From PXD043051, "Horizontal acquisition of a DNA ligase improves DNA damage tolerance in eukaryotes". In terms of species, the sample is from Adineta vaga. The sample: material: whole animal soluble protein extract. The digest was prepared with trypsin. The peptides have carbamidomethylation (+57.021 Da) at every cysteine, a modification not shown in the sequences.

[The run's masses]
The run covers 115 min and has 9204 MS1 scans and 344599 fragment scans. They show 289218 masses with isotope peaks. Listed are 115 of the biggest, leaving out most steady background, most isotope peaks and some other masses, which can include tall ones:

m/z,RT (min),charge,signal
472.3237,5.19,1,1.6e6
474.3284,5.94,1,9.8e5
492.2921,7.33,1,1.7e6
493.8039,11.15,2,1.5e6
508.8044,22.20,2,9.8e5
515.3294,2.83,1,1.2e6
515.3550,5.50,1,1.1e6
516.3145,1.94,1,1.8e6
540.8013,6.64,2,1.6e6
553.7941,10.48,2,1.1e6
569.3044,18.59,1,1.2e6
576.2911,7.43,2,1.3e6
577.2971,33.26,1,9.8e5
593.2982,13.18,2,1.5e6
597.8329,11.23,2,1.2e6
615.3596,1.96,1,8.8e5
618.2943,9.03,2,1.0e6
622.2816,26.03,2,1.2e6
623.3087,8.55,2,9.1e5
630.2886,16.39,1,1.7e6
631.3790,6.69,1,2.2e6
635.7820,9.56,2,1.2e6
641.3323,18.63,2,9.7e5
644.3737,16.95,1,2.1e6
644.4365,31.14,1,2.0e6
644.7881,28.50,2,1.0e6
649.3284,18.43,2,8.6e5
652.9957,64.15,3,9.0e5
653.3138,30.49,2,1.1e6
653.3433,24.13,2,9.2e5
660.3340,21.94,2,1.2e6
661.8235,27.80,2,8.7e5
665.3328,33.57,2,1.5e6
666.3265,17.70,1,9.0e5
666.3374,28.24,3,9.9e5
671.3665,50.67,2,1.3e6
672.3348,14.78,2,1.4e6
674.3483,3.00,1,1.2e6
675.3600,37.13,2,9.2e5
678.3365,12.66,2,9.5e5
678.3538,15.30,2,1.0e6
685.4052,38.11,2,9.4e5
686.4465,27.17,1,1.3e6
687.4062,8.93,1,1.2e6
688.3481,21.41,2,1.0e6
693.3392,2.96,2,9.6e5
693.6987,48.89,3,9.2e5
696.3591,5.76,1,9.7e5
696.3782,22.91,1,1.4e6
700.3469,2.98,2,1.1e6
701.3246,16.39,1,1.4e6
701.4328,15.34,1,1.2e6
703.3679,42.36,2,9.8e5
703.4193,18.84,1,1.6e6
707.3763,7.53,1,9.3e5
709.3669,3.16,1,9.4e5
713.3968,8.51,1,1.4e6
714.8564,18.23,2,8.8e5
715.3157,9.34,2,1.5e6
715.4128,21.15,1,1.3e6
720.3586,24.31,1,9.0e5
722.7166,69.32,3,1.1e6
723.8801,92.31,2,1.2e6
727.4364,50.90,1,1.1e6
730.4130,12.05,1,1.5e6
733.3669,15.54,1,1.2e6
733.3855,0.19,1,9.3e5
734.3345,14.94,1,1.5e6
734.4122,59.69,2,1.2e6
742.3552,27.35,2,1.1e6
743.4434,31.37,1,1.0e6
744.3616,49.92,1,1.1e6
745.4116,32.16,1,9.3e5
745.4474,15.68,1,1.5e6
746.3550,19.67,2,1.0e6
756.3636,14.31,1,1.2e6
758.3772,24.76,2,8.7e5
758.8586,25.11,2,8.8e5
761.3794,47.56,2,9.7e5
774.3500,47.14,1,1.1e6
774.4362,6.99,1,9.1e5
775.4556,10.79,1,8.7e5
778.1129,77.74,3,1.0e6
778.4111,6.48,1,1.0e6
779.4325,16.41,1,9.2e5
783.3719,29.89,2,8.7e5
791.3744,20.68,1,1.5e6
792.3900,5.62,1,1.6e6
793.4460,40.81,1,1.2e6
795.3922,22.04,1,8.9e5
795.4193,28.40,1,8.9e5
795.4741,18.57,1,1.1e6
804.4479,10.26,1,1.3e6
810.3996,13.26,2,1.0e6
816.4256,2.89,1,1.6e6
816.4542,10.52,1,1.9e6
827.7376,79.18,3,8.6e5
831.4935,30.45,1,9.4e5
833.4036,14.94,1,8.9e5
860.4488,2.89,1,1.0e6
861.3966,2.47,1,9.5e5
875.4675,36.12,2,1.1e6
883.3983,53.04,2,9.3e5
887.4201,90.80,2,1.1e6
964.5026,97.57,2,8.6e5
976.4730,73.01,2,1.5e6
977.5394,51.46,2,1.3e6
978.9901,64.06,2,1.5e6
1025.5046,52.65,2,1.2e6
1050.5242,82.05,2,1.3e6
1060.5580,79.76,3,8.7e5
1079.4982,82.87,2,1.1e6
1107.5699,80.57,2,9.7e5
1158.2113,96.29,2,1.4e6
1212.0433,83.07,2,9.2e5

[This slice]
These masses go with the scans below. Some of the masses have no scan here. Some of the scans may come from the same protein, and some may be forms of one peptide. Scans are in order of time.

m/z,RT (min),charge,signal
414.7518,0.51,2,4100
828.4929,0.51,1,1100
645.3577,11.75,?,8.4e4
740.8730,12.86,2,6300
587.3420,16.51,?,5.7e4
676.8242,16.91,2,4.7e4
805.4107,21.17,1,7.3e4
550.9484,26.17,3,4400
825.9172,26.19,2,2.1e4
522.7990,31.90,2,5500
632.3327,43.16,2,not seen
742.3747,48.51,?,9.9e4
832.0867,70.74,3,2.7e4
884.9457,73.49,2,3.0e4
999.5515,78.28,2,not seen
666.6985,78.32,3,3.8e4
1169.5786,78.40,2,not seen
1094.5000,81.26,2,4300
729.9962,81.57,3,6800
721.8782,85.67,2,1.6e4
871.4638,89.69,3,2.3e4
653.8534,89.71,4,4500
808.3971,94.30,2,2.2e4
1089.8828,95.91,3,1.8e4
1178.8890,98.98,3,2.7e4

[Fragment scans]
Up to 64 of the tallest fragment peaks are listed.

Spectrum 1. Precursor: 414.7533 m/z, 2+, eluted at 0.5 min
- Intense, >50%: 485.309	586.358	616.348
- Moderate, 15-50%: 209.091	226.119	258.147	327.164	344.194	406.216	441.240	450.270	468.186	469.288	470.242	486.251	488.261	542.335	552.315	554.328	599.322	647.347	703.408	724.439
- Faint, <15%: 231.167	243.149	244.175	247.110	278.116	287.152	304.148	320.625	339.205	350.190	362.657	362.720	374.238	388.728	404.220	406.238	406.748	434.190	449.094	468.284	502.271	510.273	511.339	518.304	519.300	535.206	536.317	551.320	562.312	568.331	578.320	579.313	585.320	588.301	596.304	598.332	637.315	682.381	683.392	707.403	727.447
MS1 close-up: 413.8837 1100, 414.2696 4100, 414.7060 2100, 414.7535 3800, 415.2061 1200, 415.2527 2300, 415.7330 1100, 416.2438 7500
Peak labels:
ion	m/z
y4	485.309
y5 +T	586.358
b2 +NK	243.149
b3 +T	344.194
b4 +P	441.240
b5 +L	554.328
b6 +Q	682.381
y2-NH3	258.147
y4-NH3	468.284
b2-NH3	226.119
b3-NH3	327.164
b5-H2O	536.317
precursor-NH3²⁺	406.238
int. PLQ	339.205
Ranked matches:
1) NKTPLQK - high
Protein: Dynein beta chain, ciliary (EDS130_LOCUS5098, A0A813T3S5, Adineta ricciae)

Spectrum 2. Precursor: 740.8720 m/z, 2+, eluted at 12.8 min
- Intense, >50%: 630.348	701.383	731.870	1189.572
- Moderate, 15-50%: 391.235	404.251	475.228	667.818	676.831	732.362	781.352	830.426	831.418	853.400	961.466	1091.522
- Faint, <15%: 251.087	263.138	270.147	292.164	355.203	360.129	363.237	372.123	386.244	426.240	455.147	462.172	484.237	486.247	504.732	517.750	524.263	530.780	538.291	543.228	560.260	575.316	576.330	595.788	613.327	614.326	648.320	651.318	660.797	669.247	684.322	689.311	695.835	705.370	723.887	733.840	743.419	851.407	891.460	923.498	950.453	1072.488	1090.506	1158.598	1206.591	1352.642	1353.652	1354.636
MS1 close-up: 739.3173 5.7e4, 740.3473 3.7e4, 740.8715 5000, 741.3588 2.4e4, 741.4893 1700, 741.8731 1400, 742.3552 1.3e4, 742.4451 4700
Peak labels:
ion	m/z
y3 +KEK	404.251
y5 +PE	630.348
y6 +A	701.383
y7 +E	830.426
y8 +M	961.466
y9 +E	1090.506
y10 +V	1189.572
y11 +Y	1352.642
y11²⁺	676.831
b2 +KY	292.164
b3 +V	391.235
b5 +EM	651.318
b7 +EA	851.407
b11²⁺	667.818
y3-H2O	386.244
y5-NH3	613.327
y9-H2O	1072.488
a3	363.237
precursor-H2O²⁺	731.870
precursor-NH3²⁺	732.362
int. YV	263.138
int. PEKE	484.237
y11 iso1	1353.652
Ranked matches:
1) KYVEMEAPEKEK - very high
Protein: Dynein beta chain, ciliary (EDS130_LOCUS5098, A0A813T3S5, Adineta ricciae)

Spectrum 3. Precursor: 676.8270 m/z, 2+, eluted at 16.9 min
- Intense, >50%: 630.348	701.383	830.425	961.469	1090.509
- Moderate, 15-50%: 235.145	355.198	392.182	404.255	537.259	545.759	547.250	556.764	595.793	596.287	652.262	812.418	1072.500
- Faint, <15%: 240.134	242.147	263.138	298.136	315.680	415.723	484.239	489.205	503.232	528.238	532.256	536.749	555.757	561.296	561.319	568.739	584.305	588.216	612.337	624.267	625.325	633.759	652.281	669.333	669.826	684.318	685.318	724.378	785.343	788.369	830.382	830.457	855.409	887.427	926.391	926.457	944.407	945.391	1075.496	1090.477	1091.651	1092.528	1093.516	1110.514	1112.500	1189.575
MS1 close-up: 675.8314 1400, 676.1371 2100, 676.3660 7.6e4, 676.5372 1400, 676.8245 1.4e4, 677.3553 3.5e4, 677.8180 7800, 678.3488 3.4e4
Compared with scan 2, the neutral mass is about 128.09 Da lighter. The peaks in common include that scan's y3, y5, y6, y7, y8, y9 and y10. Moved by the same mass: scan 2's b3 to 263.138 (b2 here).
Peak labels:
ion	m/z
y3 +KEK	404.255
y5 +PE	630.348
y5²⁺	315.680
y6 +A	701.383
y7 +E	830.425
y7²⁺	415.723
y8 +M	961.469
y9 +E	1090.509
y9²⁺	545.759
y10 +V	1189.575
b2 +YV	263.138
b3 +E	392.182
b5 +ME	652.262
y5-H2O	612.337
y7-H2O	812.418
y9-H2O	1072.500
y9-H2O²⁺	536.749
a2	235.145
a5	624.267
int. PEK	355.198
int. PEKE	484.239
int. VEME	489.205
Ranked matches:
1) YVEMEAPEKEK - very high
Protein: Dynein beta chain, ciliary (EDS130_LOCUS5098, A0A813T3S5, Adineta ricciae)

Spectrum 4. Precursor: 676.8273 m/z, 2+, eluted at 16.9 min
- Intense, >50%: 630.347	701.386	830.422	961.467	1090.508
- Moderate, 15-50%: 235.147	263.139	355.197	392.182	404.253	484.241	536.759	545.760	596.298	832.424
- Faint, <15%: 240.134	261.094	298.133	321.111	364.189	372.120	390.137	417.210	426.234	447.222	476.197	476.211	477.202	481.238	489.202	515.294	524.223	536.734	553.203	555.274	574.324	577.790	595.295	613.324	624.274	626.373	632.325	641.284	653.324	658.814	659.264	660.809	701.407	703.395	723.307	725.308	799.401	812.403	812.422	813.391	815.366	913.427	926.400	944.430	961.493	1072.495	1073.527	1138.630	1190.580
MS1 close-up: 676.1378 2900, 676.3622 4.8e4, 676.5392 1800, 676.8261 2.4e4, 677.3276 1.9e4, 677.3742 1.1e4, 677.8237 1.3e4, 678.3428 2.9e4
The same precursor as scan 3 and at about the same time. Shared peaks include that scan's b3, y3, y5, y6, y7, y8, y9 and y9²⁺.
Peak labels:
ion	m/z
y3 +KEK	404.253
y5 +PE	630.347
y6 +A	701.386
y7 +E	830.422
y8 +M	961.467
y8²⁺	481.238
y9 +E	1090.508
y9²⁺	545.760
y10²⁺ +V	595.295
b2 +YV	263.139
b3 +E	392.182
b6 +MEA	723.307
y5-NH3	613.324
y7-H2O	812.422
y7-NH3	813.391
y8-NH3	944.430
y9-H2O	1072.495
y9-H2O²⁺	536.759
a2	235.147
a3	364.189
int. PEK	355.197
int. EME	390.137
int. APEK	426.234
int. PEKE	484.241
int. VEME	489.202
Ranked matches:
1) YVEMEAPEKEK - very high
Protein: Dynein beta chain, ciliary (EDS130_LOCUS5098, A0A813T3S5, Adineta ricciae)

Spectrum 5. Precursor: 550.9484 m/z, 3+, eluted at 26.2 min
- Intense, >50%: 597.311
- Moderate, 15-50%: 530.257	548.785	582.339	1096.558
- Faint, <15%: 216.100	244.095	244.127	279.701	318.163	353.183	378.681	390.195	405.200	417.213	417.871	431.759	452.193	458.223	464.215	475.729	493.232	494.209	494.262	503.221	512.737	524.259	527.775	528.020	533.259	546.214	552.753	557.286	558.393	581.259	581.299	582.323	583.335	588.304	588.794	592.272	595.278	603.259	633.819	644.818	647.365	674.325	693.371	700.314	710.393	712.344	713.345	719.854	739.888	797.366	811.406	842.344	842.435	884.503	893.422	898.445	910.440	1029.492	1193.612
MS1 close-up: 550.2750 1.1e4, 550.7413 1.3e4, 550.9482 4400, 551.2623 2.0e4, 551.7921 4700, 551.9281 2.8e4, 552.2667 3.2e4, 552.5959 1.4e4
Peak labels:
ion	m/z
y5	582.339
y6 +Q	710.393
y8 +GM	898.445
y10 +PT	1096.558
y10²⁺	548.785
y11 +P	1193.612
y11²⁺	597.311
b4	458.223
y6-NH3	693.371
y11-H2O²⁺	588.304
y11-NH3²⁺	588.794
int. PPTG	353.183
Ranked matches:
1) ITNEPPTGMQANLHK - high
Protein: Dynein beta chain, ciliary (EDS130_LOCUS5098, A0A813T3S5, Adineta ricciae)

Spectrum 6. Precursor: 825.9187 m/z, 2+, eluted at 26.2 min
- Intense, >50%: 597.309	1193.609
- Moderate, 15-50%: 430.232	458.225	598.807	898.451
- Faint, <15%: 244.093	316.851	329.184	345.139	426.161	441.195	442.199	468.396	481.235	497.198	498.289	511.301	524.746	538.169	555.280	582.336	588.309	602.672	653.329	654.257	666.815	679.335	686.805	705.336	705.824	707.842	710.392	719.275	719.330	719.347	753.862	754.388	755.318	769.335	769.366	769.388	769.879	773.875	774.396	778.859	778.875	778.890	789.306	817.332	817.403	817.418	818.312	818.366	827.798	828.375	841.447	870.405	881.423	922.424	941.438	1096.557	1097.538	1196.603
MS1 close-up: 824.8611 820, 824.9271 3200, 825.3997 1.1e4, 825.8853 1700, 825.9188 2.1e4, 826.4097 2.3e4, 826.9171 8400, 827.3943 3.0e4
The same neutral mass as scan 5, in a different charge state and at about the same time. Shared peaks include that scan's b4, y5, y6, y8, y10, y11 and y11²⁺.
Peak labels:
ion	m/z
y4	511.301
y5 +A	582.336
y6 +Q	710.392
y7 +M	841.447
y8 +G	898.451
y10 +PT	1096.557
y11 +P	1193.609
y11²⁺	597.309
y14²⁺ +TNE	769.366
b3 +ITN	329.184
b4 +E	458.225
b5 +P	555.280
b9	941.438
y8-NH3	881.423
y11-H2O²⁺	588.309
y12-NH3²⁺	653.329
b4-NH3	441.195
a4	430.232
precursor-NH3²⁺	817.403
int. NE	244.093
int. TNE	345.139
Ranked matches:
1) ITNEPPTGMQANLHK - very high
Protein: Dynein beta chain, ciliary (EDS130_LOCUS5098, A0A813T3S5, Adineta ricciae)

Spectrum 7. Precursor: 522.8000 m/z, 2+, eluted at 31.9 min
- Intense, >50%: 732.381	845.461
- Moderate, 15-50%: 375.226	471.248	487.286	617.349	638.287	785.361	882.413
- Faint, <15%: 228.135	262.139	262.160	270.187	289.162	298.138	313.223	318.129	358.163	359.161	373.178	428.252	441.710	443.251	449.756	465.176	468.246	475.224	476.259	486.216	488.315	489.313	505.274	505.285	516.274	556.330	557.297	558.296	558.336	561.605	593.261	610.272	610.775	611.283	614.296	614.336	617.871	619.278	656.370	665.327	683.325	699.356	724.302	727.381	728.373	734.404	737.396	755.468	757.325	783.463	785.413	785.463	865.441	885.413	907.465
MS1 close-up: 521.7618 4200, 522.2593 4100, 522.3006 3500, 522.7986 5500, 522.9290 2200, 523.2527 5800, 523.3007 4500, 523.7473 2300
Peak labels:
ion	m/z
y2 +DK	262.139
y3 +L	375.226
y4 +I	488.315
y5 +E	617.349
y6 +D	732.381
y7 +L	845.461
y8²⁺ +K	487.286
b3 +AKL	313.223
b4 +D	428.252
b5 +E	557.297
b7 +IL	783.463
b8²⁺ +D	449.756
a7	755.468
int. LDE	358.163
int. LDEI	471.248
Ranked matches:
1) AKLDEILDK - very high
Protein: Dynein beta chain, ciliary (EDS130_LOCUS5098, A0A813T3S5, Adineta ricciae)

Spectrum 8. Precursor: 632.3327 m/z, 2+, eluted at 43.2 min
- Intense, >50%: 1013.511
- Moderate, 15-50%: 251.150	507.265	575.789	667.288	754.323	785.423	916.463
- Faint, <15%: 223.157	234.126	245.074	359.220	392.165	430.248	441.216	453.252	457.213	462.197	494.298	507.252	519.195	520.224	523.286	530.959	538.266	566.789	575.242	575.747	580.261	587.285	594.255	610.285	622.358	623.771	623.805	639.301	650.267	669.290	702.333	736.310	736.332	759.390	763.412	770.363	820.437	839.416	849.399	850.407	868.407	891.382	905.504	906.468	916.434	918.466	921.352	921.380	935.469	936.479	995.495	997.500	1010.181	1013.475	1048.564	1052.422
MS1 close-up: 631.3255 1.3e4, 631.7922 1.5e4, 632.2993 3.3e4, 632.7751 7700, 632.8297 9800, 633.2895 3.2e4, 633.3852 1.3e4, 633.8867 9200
Peak labels:
ion	m/z
y4	494.298
y5 +Q	622.358
y6 +Y	785.423
y7 +M	916.463
y8 +P	1013.511
y8²⁺	507.265
y9²⁺ +H	575.789
b2 +IH	251.150
b6	770.363
y8-H2O	995.495
y9-H2O²⁺	566.789
a2	223.157
int. PMY	392.165
int. PMYQ	520.224
int. PMYQF	667.288
int. PMYQFS	754.323
Ranked matches:
1) IHPMYQFSLK - very high
Protein: Dynein beta chain, ciliary (EDS130_LOCUS5098, A0A813T3S5, Adineta ricciae)

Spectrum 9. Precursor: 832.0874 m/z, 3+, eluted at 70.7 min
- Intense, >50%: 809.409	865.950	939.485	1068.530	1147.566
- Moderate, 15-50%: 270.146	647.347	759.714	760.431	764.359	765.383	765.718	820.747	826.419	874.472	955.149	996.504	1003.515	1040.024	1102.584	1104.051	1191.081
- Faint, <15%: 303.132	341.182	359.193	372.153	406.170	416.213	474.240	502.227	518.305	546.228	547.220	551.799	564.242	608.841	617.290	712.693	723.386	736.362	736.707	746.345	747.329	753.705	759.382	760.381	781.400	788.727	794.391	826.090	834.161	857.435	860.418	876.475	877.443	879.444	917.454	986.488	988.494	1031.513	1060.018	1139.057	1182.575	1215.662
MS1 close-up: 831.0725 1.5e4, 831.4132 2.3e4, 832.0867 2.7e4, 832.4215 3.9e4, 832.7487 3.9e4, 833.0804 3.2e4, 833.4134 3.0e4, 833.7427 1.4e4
Peak labels:
ion	m/z
y4	518.305
y5 +E	647.347
y6 +L	760.431
y7 +N	874.472
y8 +E	1003.515
y9 +V	1102.584
y9²⁺	551.799
y10 +L	1215.662
y12²⁺ +TE	723.386
y14²⁺ +GD	809.409
y15²⁺ +L	865.950
y16²⁺ +F	939.485
y17²⁺ +N	996.504
y18²⁺ +S	1040.024
y19²⁺ +G	1068.530
y20²⁺ +A	1104.051
y21²⁺ +S	1147.566
y21³⁺	765.383
y22²⁺ +S	1191.081
y22³⁺	794.391
b4	359.193
b5 +G	416.213
b7 +SN	617.290
b8 +F	764.359
b9 +L	877.443
y8-NH3	986.488
y18-NH3²⁺	1031.513
y19-NH3²⁺	1060.018
y21-NH3²⁺	1139.057
y22-NH3²⁺	1182.575
b3-H2O	270.146
b4-H2O	341.182
b8-H2O	746.345
b8-NH3	747.329
b9-NH3	860.418
a8	736.362
precursor-H2O³⁺	826.090
precursor-NH3³⁺	826.419
int. SSAG	303.132
int. GSNF	406.170
y21³⁺ iso1	765.718
Ranked matches:
1) LSSAGSNFLGDTELVENLENTKR - very high
Protein: Dynein beta chain, ciliary (EDS130_LOCUS5098, A0A813T3S5, Adineta ricciae)

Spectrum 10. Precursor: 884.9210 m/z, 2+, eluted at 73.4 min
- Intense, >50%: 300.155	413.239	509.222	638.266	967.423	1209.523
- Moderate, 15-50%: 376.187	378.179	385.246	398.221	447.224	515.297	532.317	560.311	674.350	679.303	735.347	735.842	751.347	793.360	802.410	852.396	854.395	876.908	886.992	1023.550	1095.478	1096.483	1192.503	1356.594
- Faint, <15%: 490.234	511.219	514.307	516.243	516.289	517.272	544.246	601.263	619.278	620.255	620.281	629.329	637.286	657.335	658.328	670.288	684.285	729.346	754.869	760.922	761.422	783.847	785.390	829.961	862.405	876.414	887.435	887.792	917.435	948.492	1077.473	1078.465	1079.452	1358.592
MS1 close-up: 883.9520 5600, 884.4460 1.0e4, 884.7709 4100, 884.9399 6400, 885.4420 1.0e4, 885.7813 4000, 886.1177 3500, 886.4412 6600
Peak labels:
ion	m/z
y3 +CAK	378.179
y4 +M	509.222
y5 +E	638.266
y6 +L	751.347
y7 +T	852.396
y8 +D	967.423
y9 +Q	1095.478
y10 +N	1209.523
y11 +F	1356.594
y12²⁺ +L	735.347
b3 +ALD	300.155
b4 +L	413.239
b5 +F	560.311
b6 +N	674.350
b7 +Q	802.410
b8 +D	917.435
y5-H2O	620.255
y9-H2O	1077.473
y10-NH3	1192.503
y11-NH3²⁺	670.288
y13-H2O²⁺	783.847
b7-NH3	785.390
a4	385.246
a5	532.317
int. DLF	376.187
y9 iso1	1096.483
Ranked matches:
1) ALDLFNQDTLEMCAK - very high
Protein: Dynein beta chain, ciliary (EDS130_LOCUS5098, A0A813T3S5, Adineta ricciae)

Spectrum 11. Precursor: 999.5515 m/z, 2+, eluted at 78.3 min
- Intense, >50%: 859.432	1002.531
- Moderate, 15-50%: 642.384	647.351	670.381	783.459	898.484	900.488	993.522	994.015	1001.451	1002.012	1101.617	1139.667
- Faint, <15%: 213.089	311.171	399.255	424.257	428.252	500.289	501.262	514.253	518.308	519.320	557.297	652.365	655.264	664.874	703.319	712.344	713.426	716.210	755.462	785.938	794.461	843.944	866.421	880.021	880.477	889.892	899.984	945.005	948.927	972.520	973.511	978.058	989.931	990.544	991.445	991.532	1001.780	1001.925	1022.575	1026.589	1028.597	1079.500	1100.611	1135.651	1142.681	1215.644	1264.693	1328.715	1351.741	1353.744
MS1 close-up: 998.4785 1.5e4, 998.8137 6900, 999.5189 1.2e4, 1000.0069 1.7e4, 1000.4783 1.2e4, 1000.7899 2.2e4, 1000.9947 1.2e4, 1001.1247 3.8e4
Relative to scan 7, the neutral mass is about 953.50 Da heavier. Recurring here: that scan's b4, b5 and b7. Moved by the same mass: scan 7's y2 to 1215.644 (y10 here), y3 to 1328.715 (y11 here).
Peak labels:
ion	m/z
y4	518.308
y5 +E	647.351
y7 +PD	859.432
y8 +L	972.520
y9 +K	1100.611
y10 +D	1215.644
y11 +L	1328.715
y11²⁺	664.874
y13²⁺ +EI	785.938
y15²⁺ +LD	899.984
b4	428.252
b5 +E	557.297
b6 +I	670.381
b7 +L	783.459
b8 +D	898.484
b9 +K	1026.589
b10 +L	1139.667
b12 +PD	1351.741
b6-H2O	652.365
b8-H2O	880.477
a6	642.384
a7	755.462
precursor-H2O²⁺	990.544
int. PD	213.089
y15²⁺ iso1	900.488
Ranked matches:
1) AKLDEILDKLPDEFPVR - very high
Protein: Dynein beta chain, ciliary (EDS130_LOCUS5098, A0A813T3S5, Adineta ricciae)

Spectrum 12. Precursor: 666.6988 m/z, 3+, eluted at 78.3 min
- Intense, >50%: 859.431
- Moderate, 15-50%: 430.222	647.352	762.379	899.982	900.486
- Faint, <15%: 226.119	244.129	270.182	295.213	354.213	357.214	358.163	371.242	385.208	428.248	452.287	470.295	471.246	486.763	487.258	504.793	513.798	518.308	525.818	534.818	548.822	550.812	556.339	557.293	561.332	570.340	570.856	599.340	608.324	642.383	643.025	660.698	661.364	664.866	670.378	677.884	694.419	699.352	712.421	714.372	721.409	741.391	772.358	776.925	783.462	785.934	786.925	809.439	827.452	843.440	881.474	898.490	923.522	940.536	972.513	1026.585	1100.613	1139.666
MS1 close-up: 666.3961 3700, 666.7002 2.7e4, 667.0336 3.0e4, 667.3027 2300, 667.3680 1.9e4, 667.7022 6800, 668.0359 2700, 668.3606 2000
Same neutral mass as scan 11, at another charge and at about the same time. The peaks in common include that scan's y4, y5, y7, y8, y9, y11²⁺, y13²⁺ and y15²⁺.
Peak labels:
ion	m/z
y3 +PVR	371.242
y4 +F	518.308
y5 +E	647.352
y6 +D	762.379
y7 +P	859.431
y7²⁺	430.222
y8 +L	972.513
y8²⁺	486.763
y9 +K	1100.613
y9²⁺	550.812
y10²⁺ +D	608.324
y11²⁺ +L	664.866
y12²⁺ +I	721.409
y13²⁺ +E	785.934
y14²⁺ +D	843.440
y15²⁺ +L	899.982
y16³⁺ +K	643.025
b4	428.248
b5 +E	557.293
b6 +I	670.378
b7 +L	783.462
b8 +D	898.490
b9 +K	1026.585
b9²⁺	513.798
b10 +L	1139.666
b10²⁺	570.340
y3-NH3	354.213
y13-H2O²⁺	776.925
b3-H2O	295.213
b8-NH3	881.474
b9-H2O²⁺	504.793
b10-H2O²⁺	561.332
a6	642.383
precursor-H2O³⁺	660.698
int. DK	244.129
int. KLD	357.214
int. LDE	358.163
int. ILDK	470.295
int. LDEI	471.246
y15²⁺ iso1	900.486
Ranked matches:
1) AKLDEILDKLPDEFPVR - very high
Protein: Dynein beta chain, ciliary (EDS130_LOCUS5098, A0A813T3S5, Adineta ricciae)

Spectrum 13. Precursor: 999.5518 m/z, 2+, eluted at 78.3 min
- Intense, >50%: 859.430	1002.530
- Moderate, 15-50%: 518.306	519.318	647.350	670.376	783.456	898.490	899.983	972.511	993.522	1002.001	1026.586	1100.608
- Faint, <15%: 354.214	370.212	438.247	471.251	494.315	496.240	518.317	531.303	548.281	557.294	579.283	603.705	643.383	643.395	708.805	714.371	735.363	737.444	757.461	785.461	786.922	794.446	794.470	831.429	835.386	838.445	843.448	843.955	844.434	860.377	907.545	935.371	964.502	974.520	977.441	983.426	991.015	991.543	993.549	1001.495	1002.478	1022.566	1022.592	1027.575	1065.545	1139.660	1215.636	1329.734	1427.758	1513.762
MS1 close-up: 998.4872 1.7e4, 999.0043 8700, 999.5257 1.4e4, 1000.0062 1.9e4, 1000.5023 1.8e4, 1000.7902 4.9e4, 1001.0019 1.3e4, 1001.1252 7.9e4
Same precursor as scan 11 and at about the same time. Shared peaks include that scan's b10, y4, y5, y7, y8, y9, y10 and y15²⁺.
Peak labels:
ion	m/z
y4	518.306
y5 +E	647.350
y7 +PD	859.430
y8 +L	972.511
y9 +K	1100.608
y10 +D	1215.636
y14²⁺	843.448
y15²⁺ +L	899.983
b5	557.294
b6 +I	670.376
b7 +L	783.456
b8 +D	898.490
b9 +K	1026.586
b10 +L	1139.660
y3-NH3	354.214
y14²⁺ iso1	843.955
Ranked matches:
1) AKLDEILDKLPDEFPVR - very high
Protein: Dynein beta chain, ciliary (EDS130_LOCUS5098, A0A813T3S5, Adineta ricciae)

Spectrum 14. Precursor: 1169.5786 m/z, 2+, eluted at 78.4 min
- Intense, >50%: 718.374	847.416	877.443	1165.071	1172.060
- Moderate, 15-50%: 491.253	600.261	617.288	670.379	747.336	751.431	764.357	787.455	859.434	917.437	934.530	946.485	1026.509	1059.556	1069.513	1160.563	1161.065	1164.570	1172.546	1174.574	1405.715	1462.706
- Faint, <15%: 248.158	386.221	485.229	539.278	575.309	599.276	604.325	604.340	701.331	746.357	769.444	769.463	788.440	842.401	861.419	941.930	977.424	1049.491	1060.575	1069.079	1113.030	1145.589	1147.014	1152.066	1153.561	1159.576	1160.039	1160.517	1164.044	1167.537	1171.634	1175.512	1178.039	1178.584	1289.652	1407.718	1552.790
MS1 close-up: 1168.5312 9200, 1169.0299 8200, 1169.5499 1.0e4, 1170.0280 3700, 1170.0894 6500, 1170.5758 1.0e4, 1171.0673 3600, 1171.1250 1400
Compared with scan 9, the neutral mass is about 156.10 Da lighter. The peaks in common include scan 9's b7, b8 and b9. Moved by the same mass: scan 9's y5 to 491.253 (y4 here), y6 to 604.325 (y5 here), y7 to 718.374 (y6 here), y8 to 847.416 (y7 here), y9 to 946.485 (y8 here).
Peak labels:
ion	m/z
y2 +TK	248.158
y4 +EN	491.253
y5 +L	604.325
y6 +N	718.374
y7 +E	847.416
y8 +V	946.485
y9 +L	1059.556
y11 +TE	1289.652
y15²⁺	861.419
y20²⁺	1069.513
y21²⁺ +S	1113.030
b7	617.288
b8 +F	764.357
b9 +L	877.443
b11 +GD	1049.491
b6-H2O	485.229
b7-H2O	599.276
b7-NH3	600.261
b8-H2O	746.357
b8-NH3	747.336
b9-H2O	859.434
b10-NH3	917.437
precursor-H2O²⁺	1160.563
precursor-NH3²⁺	1161.065
Ranked matches:
1) LSSAGSNFLGDTELVENLENTK - very high
Protein: Dynein beta chain, ciliary (EDS130_LOCUS5098, A0A813T3S5, Adineta ricciae)

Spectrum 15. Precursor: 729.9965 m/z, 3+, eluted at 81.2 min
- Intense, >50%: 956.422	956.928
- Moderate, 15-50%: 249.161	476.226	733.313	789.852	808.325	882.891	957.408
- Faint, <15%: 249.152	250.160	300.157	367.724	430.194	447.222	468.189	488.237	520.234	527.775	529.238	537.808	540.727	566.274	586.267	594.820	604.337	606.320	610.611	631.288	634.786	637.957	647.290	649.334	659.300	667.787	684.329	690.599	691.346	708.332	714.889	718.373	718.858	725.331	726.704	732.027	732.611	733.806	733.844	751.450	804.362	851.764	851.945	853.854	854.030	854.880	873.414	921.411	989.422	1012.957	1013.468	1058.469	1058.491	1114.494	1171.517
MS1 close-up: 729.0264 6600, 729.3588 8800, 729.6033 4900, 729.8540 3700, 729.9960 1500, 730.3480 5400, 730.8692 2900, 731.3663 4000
Peak labels:
ion	m/z
y3 +WDR	476.226
y8²⁺	529.238
y9 +G	1114.494
y10 +G	1171.517
y10²⁺	586.267
y11²⁺ +Y	667.787
y12²⁺ +M	733.313
y13²⁺ +I	789.852
y15²⁺ +GE	882.891
y16²⁺ +F	956.422
y17²⁺ +L	1012.957
b11²⁺	634.786
b12²⁺ +I	691.346
y8-H2O²⁺	520.234
a2	249.161
int. GEI	300.157
int. LFGE	447.222
y16²⁺ iso1	956.928
Ranked matches:
1) YLFGEIMYGGHITDDWDR - moderate
2) YIFGEIMYGGHITDDWDR - very low
Protein: Dynein beta chain, ciliary (EDS130_LOCUS5098, A0A813T3S5, Adineta ricciae)

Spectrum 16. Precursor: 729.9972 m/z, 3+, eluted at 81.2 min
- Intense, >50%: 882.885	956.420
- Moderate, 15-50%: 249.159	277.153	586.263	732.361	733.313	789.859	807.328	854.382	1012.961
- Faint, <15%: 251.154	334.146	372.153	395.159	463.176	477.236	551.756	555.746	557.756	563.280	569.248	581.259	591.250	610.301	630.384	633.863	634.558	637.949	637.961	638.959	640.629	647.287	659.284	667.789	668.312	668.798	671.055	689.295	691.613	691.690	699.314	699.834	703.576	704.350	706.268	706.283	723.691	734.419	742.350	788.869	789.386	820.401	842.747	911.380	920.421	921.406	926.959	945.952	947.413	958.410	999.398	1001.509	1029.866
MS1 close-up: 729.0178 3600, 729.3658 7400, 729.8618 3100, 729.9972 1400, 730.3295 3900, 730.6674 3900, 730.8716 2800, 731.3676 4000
Peak labels:
ion	m/z
y4	591.250
y5 +D	706.283
y6 +T	807.328
y7 +I	920.421
y9²⁺ +GH	557.756
y10²⁺ +G	586.263
y11²⁺ +Y	667.789
y12²⁺ +M	733.313
y13²⁺ +I	789.859
y14²⁺ +E	854.382
y15²⁺ +G	882.885
y16²⁺ +F	956.420
y16³⁺	637.949
y17²⁺ +L	1012.961
b2 +YL	277.153
y6-H2O²⁺	395.159
y11-NH3²⁺	659.284
y16-H2O²⁺	947.413
a2	249.159
Ranked matches:
1) YLFGEIMYGGHITDDWDR - moderate
2) YIFGEIMYGGHITDDWDR - very low
Protein: Dynein beta chain, ciliary (EDS130_LOCUS5098, A0A813T3S5, Adineta ricciae)

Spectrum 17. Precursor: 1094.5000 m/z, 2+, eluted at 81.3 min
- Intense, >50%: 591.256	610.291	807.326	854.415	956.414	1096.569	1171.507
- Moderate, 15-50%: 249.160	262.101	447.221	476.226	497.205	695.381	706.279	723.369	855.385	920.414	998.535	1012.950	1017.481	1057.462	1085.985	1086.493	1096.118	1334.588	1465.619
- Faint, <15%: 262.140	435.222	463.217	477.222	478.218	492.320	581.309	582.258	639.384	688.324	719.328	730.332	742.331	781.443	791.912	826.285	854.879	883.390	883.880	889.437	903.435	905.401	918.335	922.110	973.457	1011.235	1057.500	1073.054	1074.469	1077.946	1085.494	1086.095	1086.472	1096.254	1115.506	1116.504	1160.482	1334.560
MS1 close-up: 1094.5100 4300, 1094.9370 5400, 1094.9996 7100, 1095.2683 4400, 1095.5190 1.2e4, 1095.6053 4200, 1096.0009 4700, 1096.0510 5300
Peak labels:
ion	m/z
y3 +WDR	476.226
y4 +D	591.256
y5 +D	706.279
y6 +T	807.326
y7 +I	920.414
y8 +H	1057.462
y10 +GG	1171.507
y11 +Y	1334.588
y12 +M	1465.619
y16²⁺	956.414
y17²⁺ +L	1012.950
b5	610.291
b6 +I	723.369
b7 +M	854.415
b8 +Y	1017.481
a2	249.160
a6	695.381
precursor-H2O²⁺	1085.494
precursor-NH3²⁺	1085.985
int. LFGE	447.221
precursor-NH3²⁺ iso1	1086.493
Ranked matches:
1) YLFGEIMYGGHITDDWDR - moderate
2) YIFGEIMYGGHITDDWDR - very low
Protein: Dynein beta chain, ciliary (EDS130_LOCUS5098, A0A813T3S5, Adineta ricciae)

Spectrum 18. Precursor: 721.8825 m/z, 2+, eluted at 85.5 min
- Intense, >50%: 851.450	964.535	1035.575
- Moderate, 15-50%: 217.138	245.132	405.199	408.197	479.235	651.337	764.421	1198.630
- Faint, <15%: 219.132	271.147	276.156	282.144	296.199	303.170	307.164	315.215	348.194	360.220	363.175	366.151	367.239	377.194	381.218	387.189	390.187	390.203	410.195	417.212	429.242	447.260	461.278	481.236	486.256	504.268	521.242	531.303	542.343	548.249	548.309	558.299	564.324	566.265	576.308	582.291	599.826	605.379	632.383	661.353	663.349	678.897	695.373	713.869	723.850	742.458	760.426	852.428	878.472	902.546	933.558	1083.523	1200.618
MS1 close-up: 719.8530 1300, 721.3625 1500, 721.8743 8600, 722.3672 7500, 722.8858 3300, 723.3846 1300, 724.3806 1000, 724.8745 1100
Peak labels:
ion	m/z
y2 +EK	276.156
y3 +E	405.199
y4 +V	504.268
y5 +F	651.337
y6 +L	764.421
y7 +S	851.450
y8 +L	964.535
y9 +A	1035.575
y10 +Y	1198.630
y10²⁺	599.826
b2 +ML	245.132
b3 +Y	408.197
b4 +A	479.235
y3-H2O	387.189
y4-H2O	486.256
b3-H2O	390.187
a2	217.138
int. LYA	348.194
int. SLFV	447.260
int. LYAL	461.278
Ranked matches:
1) MLYALSLFVEEK - low
2) MLYALSIFVEEK - low
Protein: Dynein beta chain, ciliary (EDS130_LOCUS5098, A0A813T3S5, Adineta ricciae)

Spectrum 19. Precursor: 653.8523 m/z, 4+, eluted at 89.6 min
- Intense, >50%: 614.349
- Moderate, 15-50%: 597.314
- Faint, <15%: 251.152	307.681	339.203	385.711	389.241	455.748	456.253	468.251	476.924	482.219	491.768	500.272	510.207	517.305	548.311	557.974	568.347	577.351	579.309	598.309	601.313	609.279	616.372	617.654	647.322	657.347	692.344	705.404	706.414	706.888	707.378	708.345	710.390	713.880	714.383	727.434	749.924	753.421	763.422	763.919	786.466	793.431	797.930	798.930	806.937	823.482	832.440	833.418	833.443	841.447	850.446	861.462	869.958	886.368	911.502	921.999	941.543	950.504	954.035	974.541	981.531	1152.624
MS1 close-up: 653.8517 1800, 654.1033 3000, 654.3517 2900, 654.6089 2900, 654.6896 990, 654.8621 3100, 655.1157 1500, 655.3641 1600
Peak labels: no assignments
Ranked matches: no confident match

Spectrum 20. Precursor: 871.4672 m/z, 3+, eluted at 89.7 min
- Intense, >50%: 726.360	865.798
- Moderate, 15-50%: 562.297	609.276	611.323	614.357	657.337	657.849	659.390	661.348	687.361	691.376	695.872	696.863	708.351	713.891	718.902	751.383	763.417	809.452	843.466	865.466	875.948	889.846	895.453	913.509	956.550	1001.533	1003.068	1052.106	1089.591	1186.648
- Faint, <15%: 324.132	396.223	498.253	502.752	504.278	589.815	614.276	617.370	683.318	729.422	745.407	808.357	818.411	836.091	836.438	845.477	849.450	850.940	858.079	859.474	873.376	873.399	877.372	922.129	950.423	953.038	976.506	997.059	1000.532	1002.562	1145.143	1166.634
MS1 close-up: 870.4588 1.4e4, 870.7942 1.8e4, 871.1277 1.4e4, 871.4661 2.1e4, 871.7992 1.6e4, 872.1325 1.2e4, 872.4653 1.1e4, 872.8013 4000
Peak labels: no assignments
Ranked matches: no peptide assigned

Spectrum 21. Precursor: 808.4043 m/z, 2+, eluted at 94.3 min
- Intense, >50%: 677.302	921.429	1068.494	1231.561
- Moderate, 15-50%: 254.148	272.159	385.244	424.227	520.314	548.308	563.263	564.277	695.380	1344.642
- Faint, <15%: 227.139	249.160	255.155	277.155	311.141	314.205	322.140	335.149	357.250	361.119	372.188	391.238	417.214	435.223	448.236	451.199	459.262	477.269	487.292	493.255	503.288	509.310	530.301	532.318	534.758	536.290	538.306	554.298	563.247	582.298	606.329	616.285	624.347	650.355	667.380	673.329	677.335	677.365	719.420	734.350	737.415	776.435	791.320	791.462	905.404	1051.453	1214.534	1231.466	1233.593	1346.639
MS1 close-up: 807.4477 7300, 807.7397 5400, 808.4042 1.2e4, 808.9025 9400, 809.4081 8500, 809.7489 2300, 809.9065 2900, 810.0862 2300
Peak labels:
ion	m/z
y2 +CR	335.149
y3 +L	448.236
y4 +D	563.263
y5 +N	677.302
y7 +IM	921.429
y8 +F	1068.494
y8²⁺	534.758
y9 +Y	1231.561
y9²⁺	616.285
y10 +I	1344.642
b3 +ASL	272.159
b4 +I	385.244
b5 +Y	548.308
b6 +F	695.380
y6-NH3	791.320
y8-NH3	1051.453
y9-NH3	1214.534
b3-H2O	254.148
b5-H2O	530.301
b6-H2O	677.365
a4	357.250
a5	520.314
a6	667.380
int. IY-CO	249.160
int. IY	277.155
int. YF	311.141
int. SLI	314.205
int. MND	361.119
int. SLIY	477.269
Ranked matches:
1) ASLIYFIMNDLCR - very high
Protein: Dynein beta chain, ciliary (EDS130_LOCUS5098, A0A813T3S5, Adineta ricciae)

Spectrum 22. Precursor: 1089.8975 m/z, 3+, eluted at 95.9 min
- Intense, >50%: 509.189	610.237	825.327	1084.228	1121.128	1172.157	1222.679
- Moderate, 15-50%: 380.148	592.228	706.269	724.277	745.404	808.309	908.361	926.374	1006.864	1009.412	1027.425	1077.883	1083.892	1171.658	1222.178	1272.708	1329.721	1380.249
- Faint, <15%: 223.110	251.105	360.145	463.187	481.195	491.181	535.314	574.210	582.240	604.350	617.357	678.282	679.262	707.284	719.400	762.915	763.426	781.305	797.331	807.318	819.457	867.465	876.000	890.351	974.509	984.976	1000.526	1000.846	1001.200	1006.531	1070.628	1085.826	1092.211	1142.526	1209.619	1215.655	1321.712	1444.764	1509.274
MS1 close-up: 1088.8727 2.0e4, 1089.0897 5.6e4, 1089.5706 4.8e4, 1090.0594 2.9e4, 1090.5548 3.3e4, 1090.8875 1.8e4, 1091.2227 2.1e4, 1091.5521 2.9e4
Peak labels:
ion	m/z
y10²⁺	535.314
y14²⁺	719.400
y15²⁺ +S	762.915
y16²⁺ +L	819.457
y17²⁺ +I	876.000
y21²⁺	1121.128
y22²⁺ +T	1171.658
y23²⁺ +T	1222.178
y24²⁺ +T	1272.708
y25²⁺ +N	1329.721
y26²⁺ +T	1380.249
y27²⁺ +E	1444.764
y28²⁺ +E	1509.274
y28³⁺	1006.531
b2 +SY	251.105
b3 +E	380.148
b4 +E	509.189
b5 +T	610.237
b6 +N	724.277
b7 +T	825.327
b8 +T	926.374
b9 +T	1027.425
b4-H2O	491.181
b5-H2O	592.228
b6-H2O	706.269
b7-H2O	807.318
b7-NH3	808.309
b8-H2O	908.361
b9-H2O	1009.412
a2	223.110
a4	481.195
a5	582.240
a7	797.331
precursor-H2O³⁺	1083.892
precursor-NH3³⁺	1084.228
int. PVFFI	604.350
y28³⁺ iso1	1006.864
y22²⁺ iso1	1172.157
y23²⁺ iso1	1222.679
Ranked matches:
1) SYEETNTTTPVFFILSPGVDPIKDVEALGK - high
Protein: Dynein beta chain, ciliary (EDS130_LOCUS5098, A0A813T3S5, Adineta ricciae)

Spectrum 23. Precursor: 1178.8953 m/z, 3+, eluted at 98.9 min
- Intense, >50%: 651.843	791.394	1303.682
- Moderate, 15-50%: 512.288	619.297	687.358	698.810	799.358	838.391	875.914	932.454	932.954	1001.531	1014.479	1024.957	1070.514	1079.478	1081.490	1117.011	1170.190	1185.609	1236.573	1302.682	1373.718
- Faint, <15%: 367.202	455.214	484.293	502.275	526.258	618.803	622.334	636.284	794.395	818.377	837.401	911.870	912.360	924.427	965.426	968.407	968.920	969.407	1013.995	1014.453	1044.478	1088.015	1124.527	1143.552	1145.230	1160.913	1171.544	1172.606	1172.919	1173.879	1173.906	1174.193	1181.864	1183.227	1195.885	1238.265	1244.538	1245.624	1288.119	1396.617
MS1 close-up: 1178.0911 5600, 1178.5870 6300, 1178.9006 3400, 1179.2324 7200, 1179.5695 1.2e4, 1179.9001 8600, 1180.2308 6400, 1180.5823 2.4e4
Peak labels:
ion	m/z
y4	526.258
y7 +PPA	791.394
y9 +PI	1001.531
y12 +PGF	1302.682
y12²⁺	651.843
y13 +A	1373.718
y13²⁺	687.358
y30³⁺	1145.230
b5	636.284
b6 +Y	799.358
precursor-H2O³⁺	1172.919
int. PPAT	367.202
int. PGFPI	512.288
y12 iso1	1303.682
Ranked matches:
1) TYLEEYMNAQMFDGELLLAPGFPIPPATDYK - low
Protein: Dynein beta chain, ciliary (EDS130_LOCUS5098, A0A813T3S5, Adineta ricciae), if the peptide is right

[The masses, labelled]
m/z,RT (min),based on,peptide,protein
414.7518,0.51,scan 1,NKTPLQK,"Dynein beta chain, ciliary (A0A813T3S5)"
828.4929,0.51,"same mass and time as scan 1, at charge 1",NKTPLQK,"Dynein beta chain, ciliary (A0A813T3S5)"
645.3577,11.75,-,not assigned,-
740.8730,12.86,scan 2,KYVEMEAPEKEK,"Dynein beta chain, ciliary (A0A813T3S5)"
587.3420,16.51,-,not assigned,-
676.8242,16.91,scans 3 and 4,YVEMEAPEKEK,"Dynein beta chain, ciliary (A0A813T3S5)"
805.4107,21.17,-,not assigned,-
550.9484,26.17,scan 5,ITNEPPTGMQANLHK,"Dynein beta chain, ciliary (A0A813T3S5)"
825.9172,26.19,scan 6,ITNEPPTGMQANLHK,"Dynein beta chain, ciliary (A0A813T3S5)"
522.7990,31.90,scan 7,AKLDEILDK,"Dynein beta chain, ciliary (A0A813T3S5)"
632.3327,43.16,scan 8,IHPMYQFSLK,"Dynein beta chain, ciliary (A0A813T3S5)"
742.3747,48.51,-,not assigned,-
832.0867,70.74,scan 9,LSSAGSNFLGDTELVENLENTKR,"Dynein beta chain, ciliary (A0A813T3S5)"
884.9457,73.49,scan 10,ALDLFNQDTLEMCAK,"Dynein beta chain, ciliary (A0A813T3S5)"
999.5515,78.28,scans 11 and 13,AKLDEILDKLPDEFPVR,"Dynein beta chain, ciliary (A0A813T3S5)"
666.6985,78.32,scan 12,AKLDEILDKLPDEFPVR,"Dynein beta chain, ciliary (A0A813T3S5)"
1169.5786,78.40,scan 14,LSSAGSNFLGDTELVENLENTK,"Dynein beta chain, ciliary (A0A813T3S5)"
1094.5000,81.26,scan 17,YLFGEIMYGGHITDDWDR (I or L uncertain),"Dynein beta chain, ciliary (A0A813T3S5)"
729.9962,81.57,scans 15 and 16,YLFGEIMYGGHITDDWDR (I or L uncertain),"Dynein beta chain, ciliary (A0A813T3S5)"
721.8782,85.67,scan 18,MLYALSLFVEEK (I or L uncertain),"Dynein beta chain, ciliary (A0A813T3S5)"
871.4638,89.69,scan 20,not assigned,-
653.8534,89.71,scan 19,not assigned,-
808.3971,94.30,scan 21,ASLIYFIMNDLCR,"Dynein beta chain, ciliary (A0A813T3S5)"
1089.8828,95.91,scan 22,SYEETNTTTPVFFILSPGVDPIKDVEALGK,"Dynein beta chain, ciliary (A0A813T3S5)"
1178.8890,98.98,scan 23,TYLEEYMNAQMFDGELLLAPGFPIPPATDYK (uncertain),"Dynein beta chain, ciliary (A0A813T3S5), if the peptide is right"

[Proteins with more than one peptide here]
- Scans 1, 2, 3, 4, 5, 6, 7, 8, 9, 10, 11, 12, 13, 14, 15, 16, 17, 18, 21 and 22: 14 peptides of Dynein beta chain, ciliary (EDS130_LOCUS5098, A0A813T3S5, Adineta ricciae). These scans cover residues 3696-3718, 3751-3773, 3895-3906, 3913-3919, 3931-3942, 3958-3987, 4083-4112, 4176-4193 and 4295-4311 of its 4558 residues. Scan 23 may belong here too.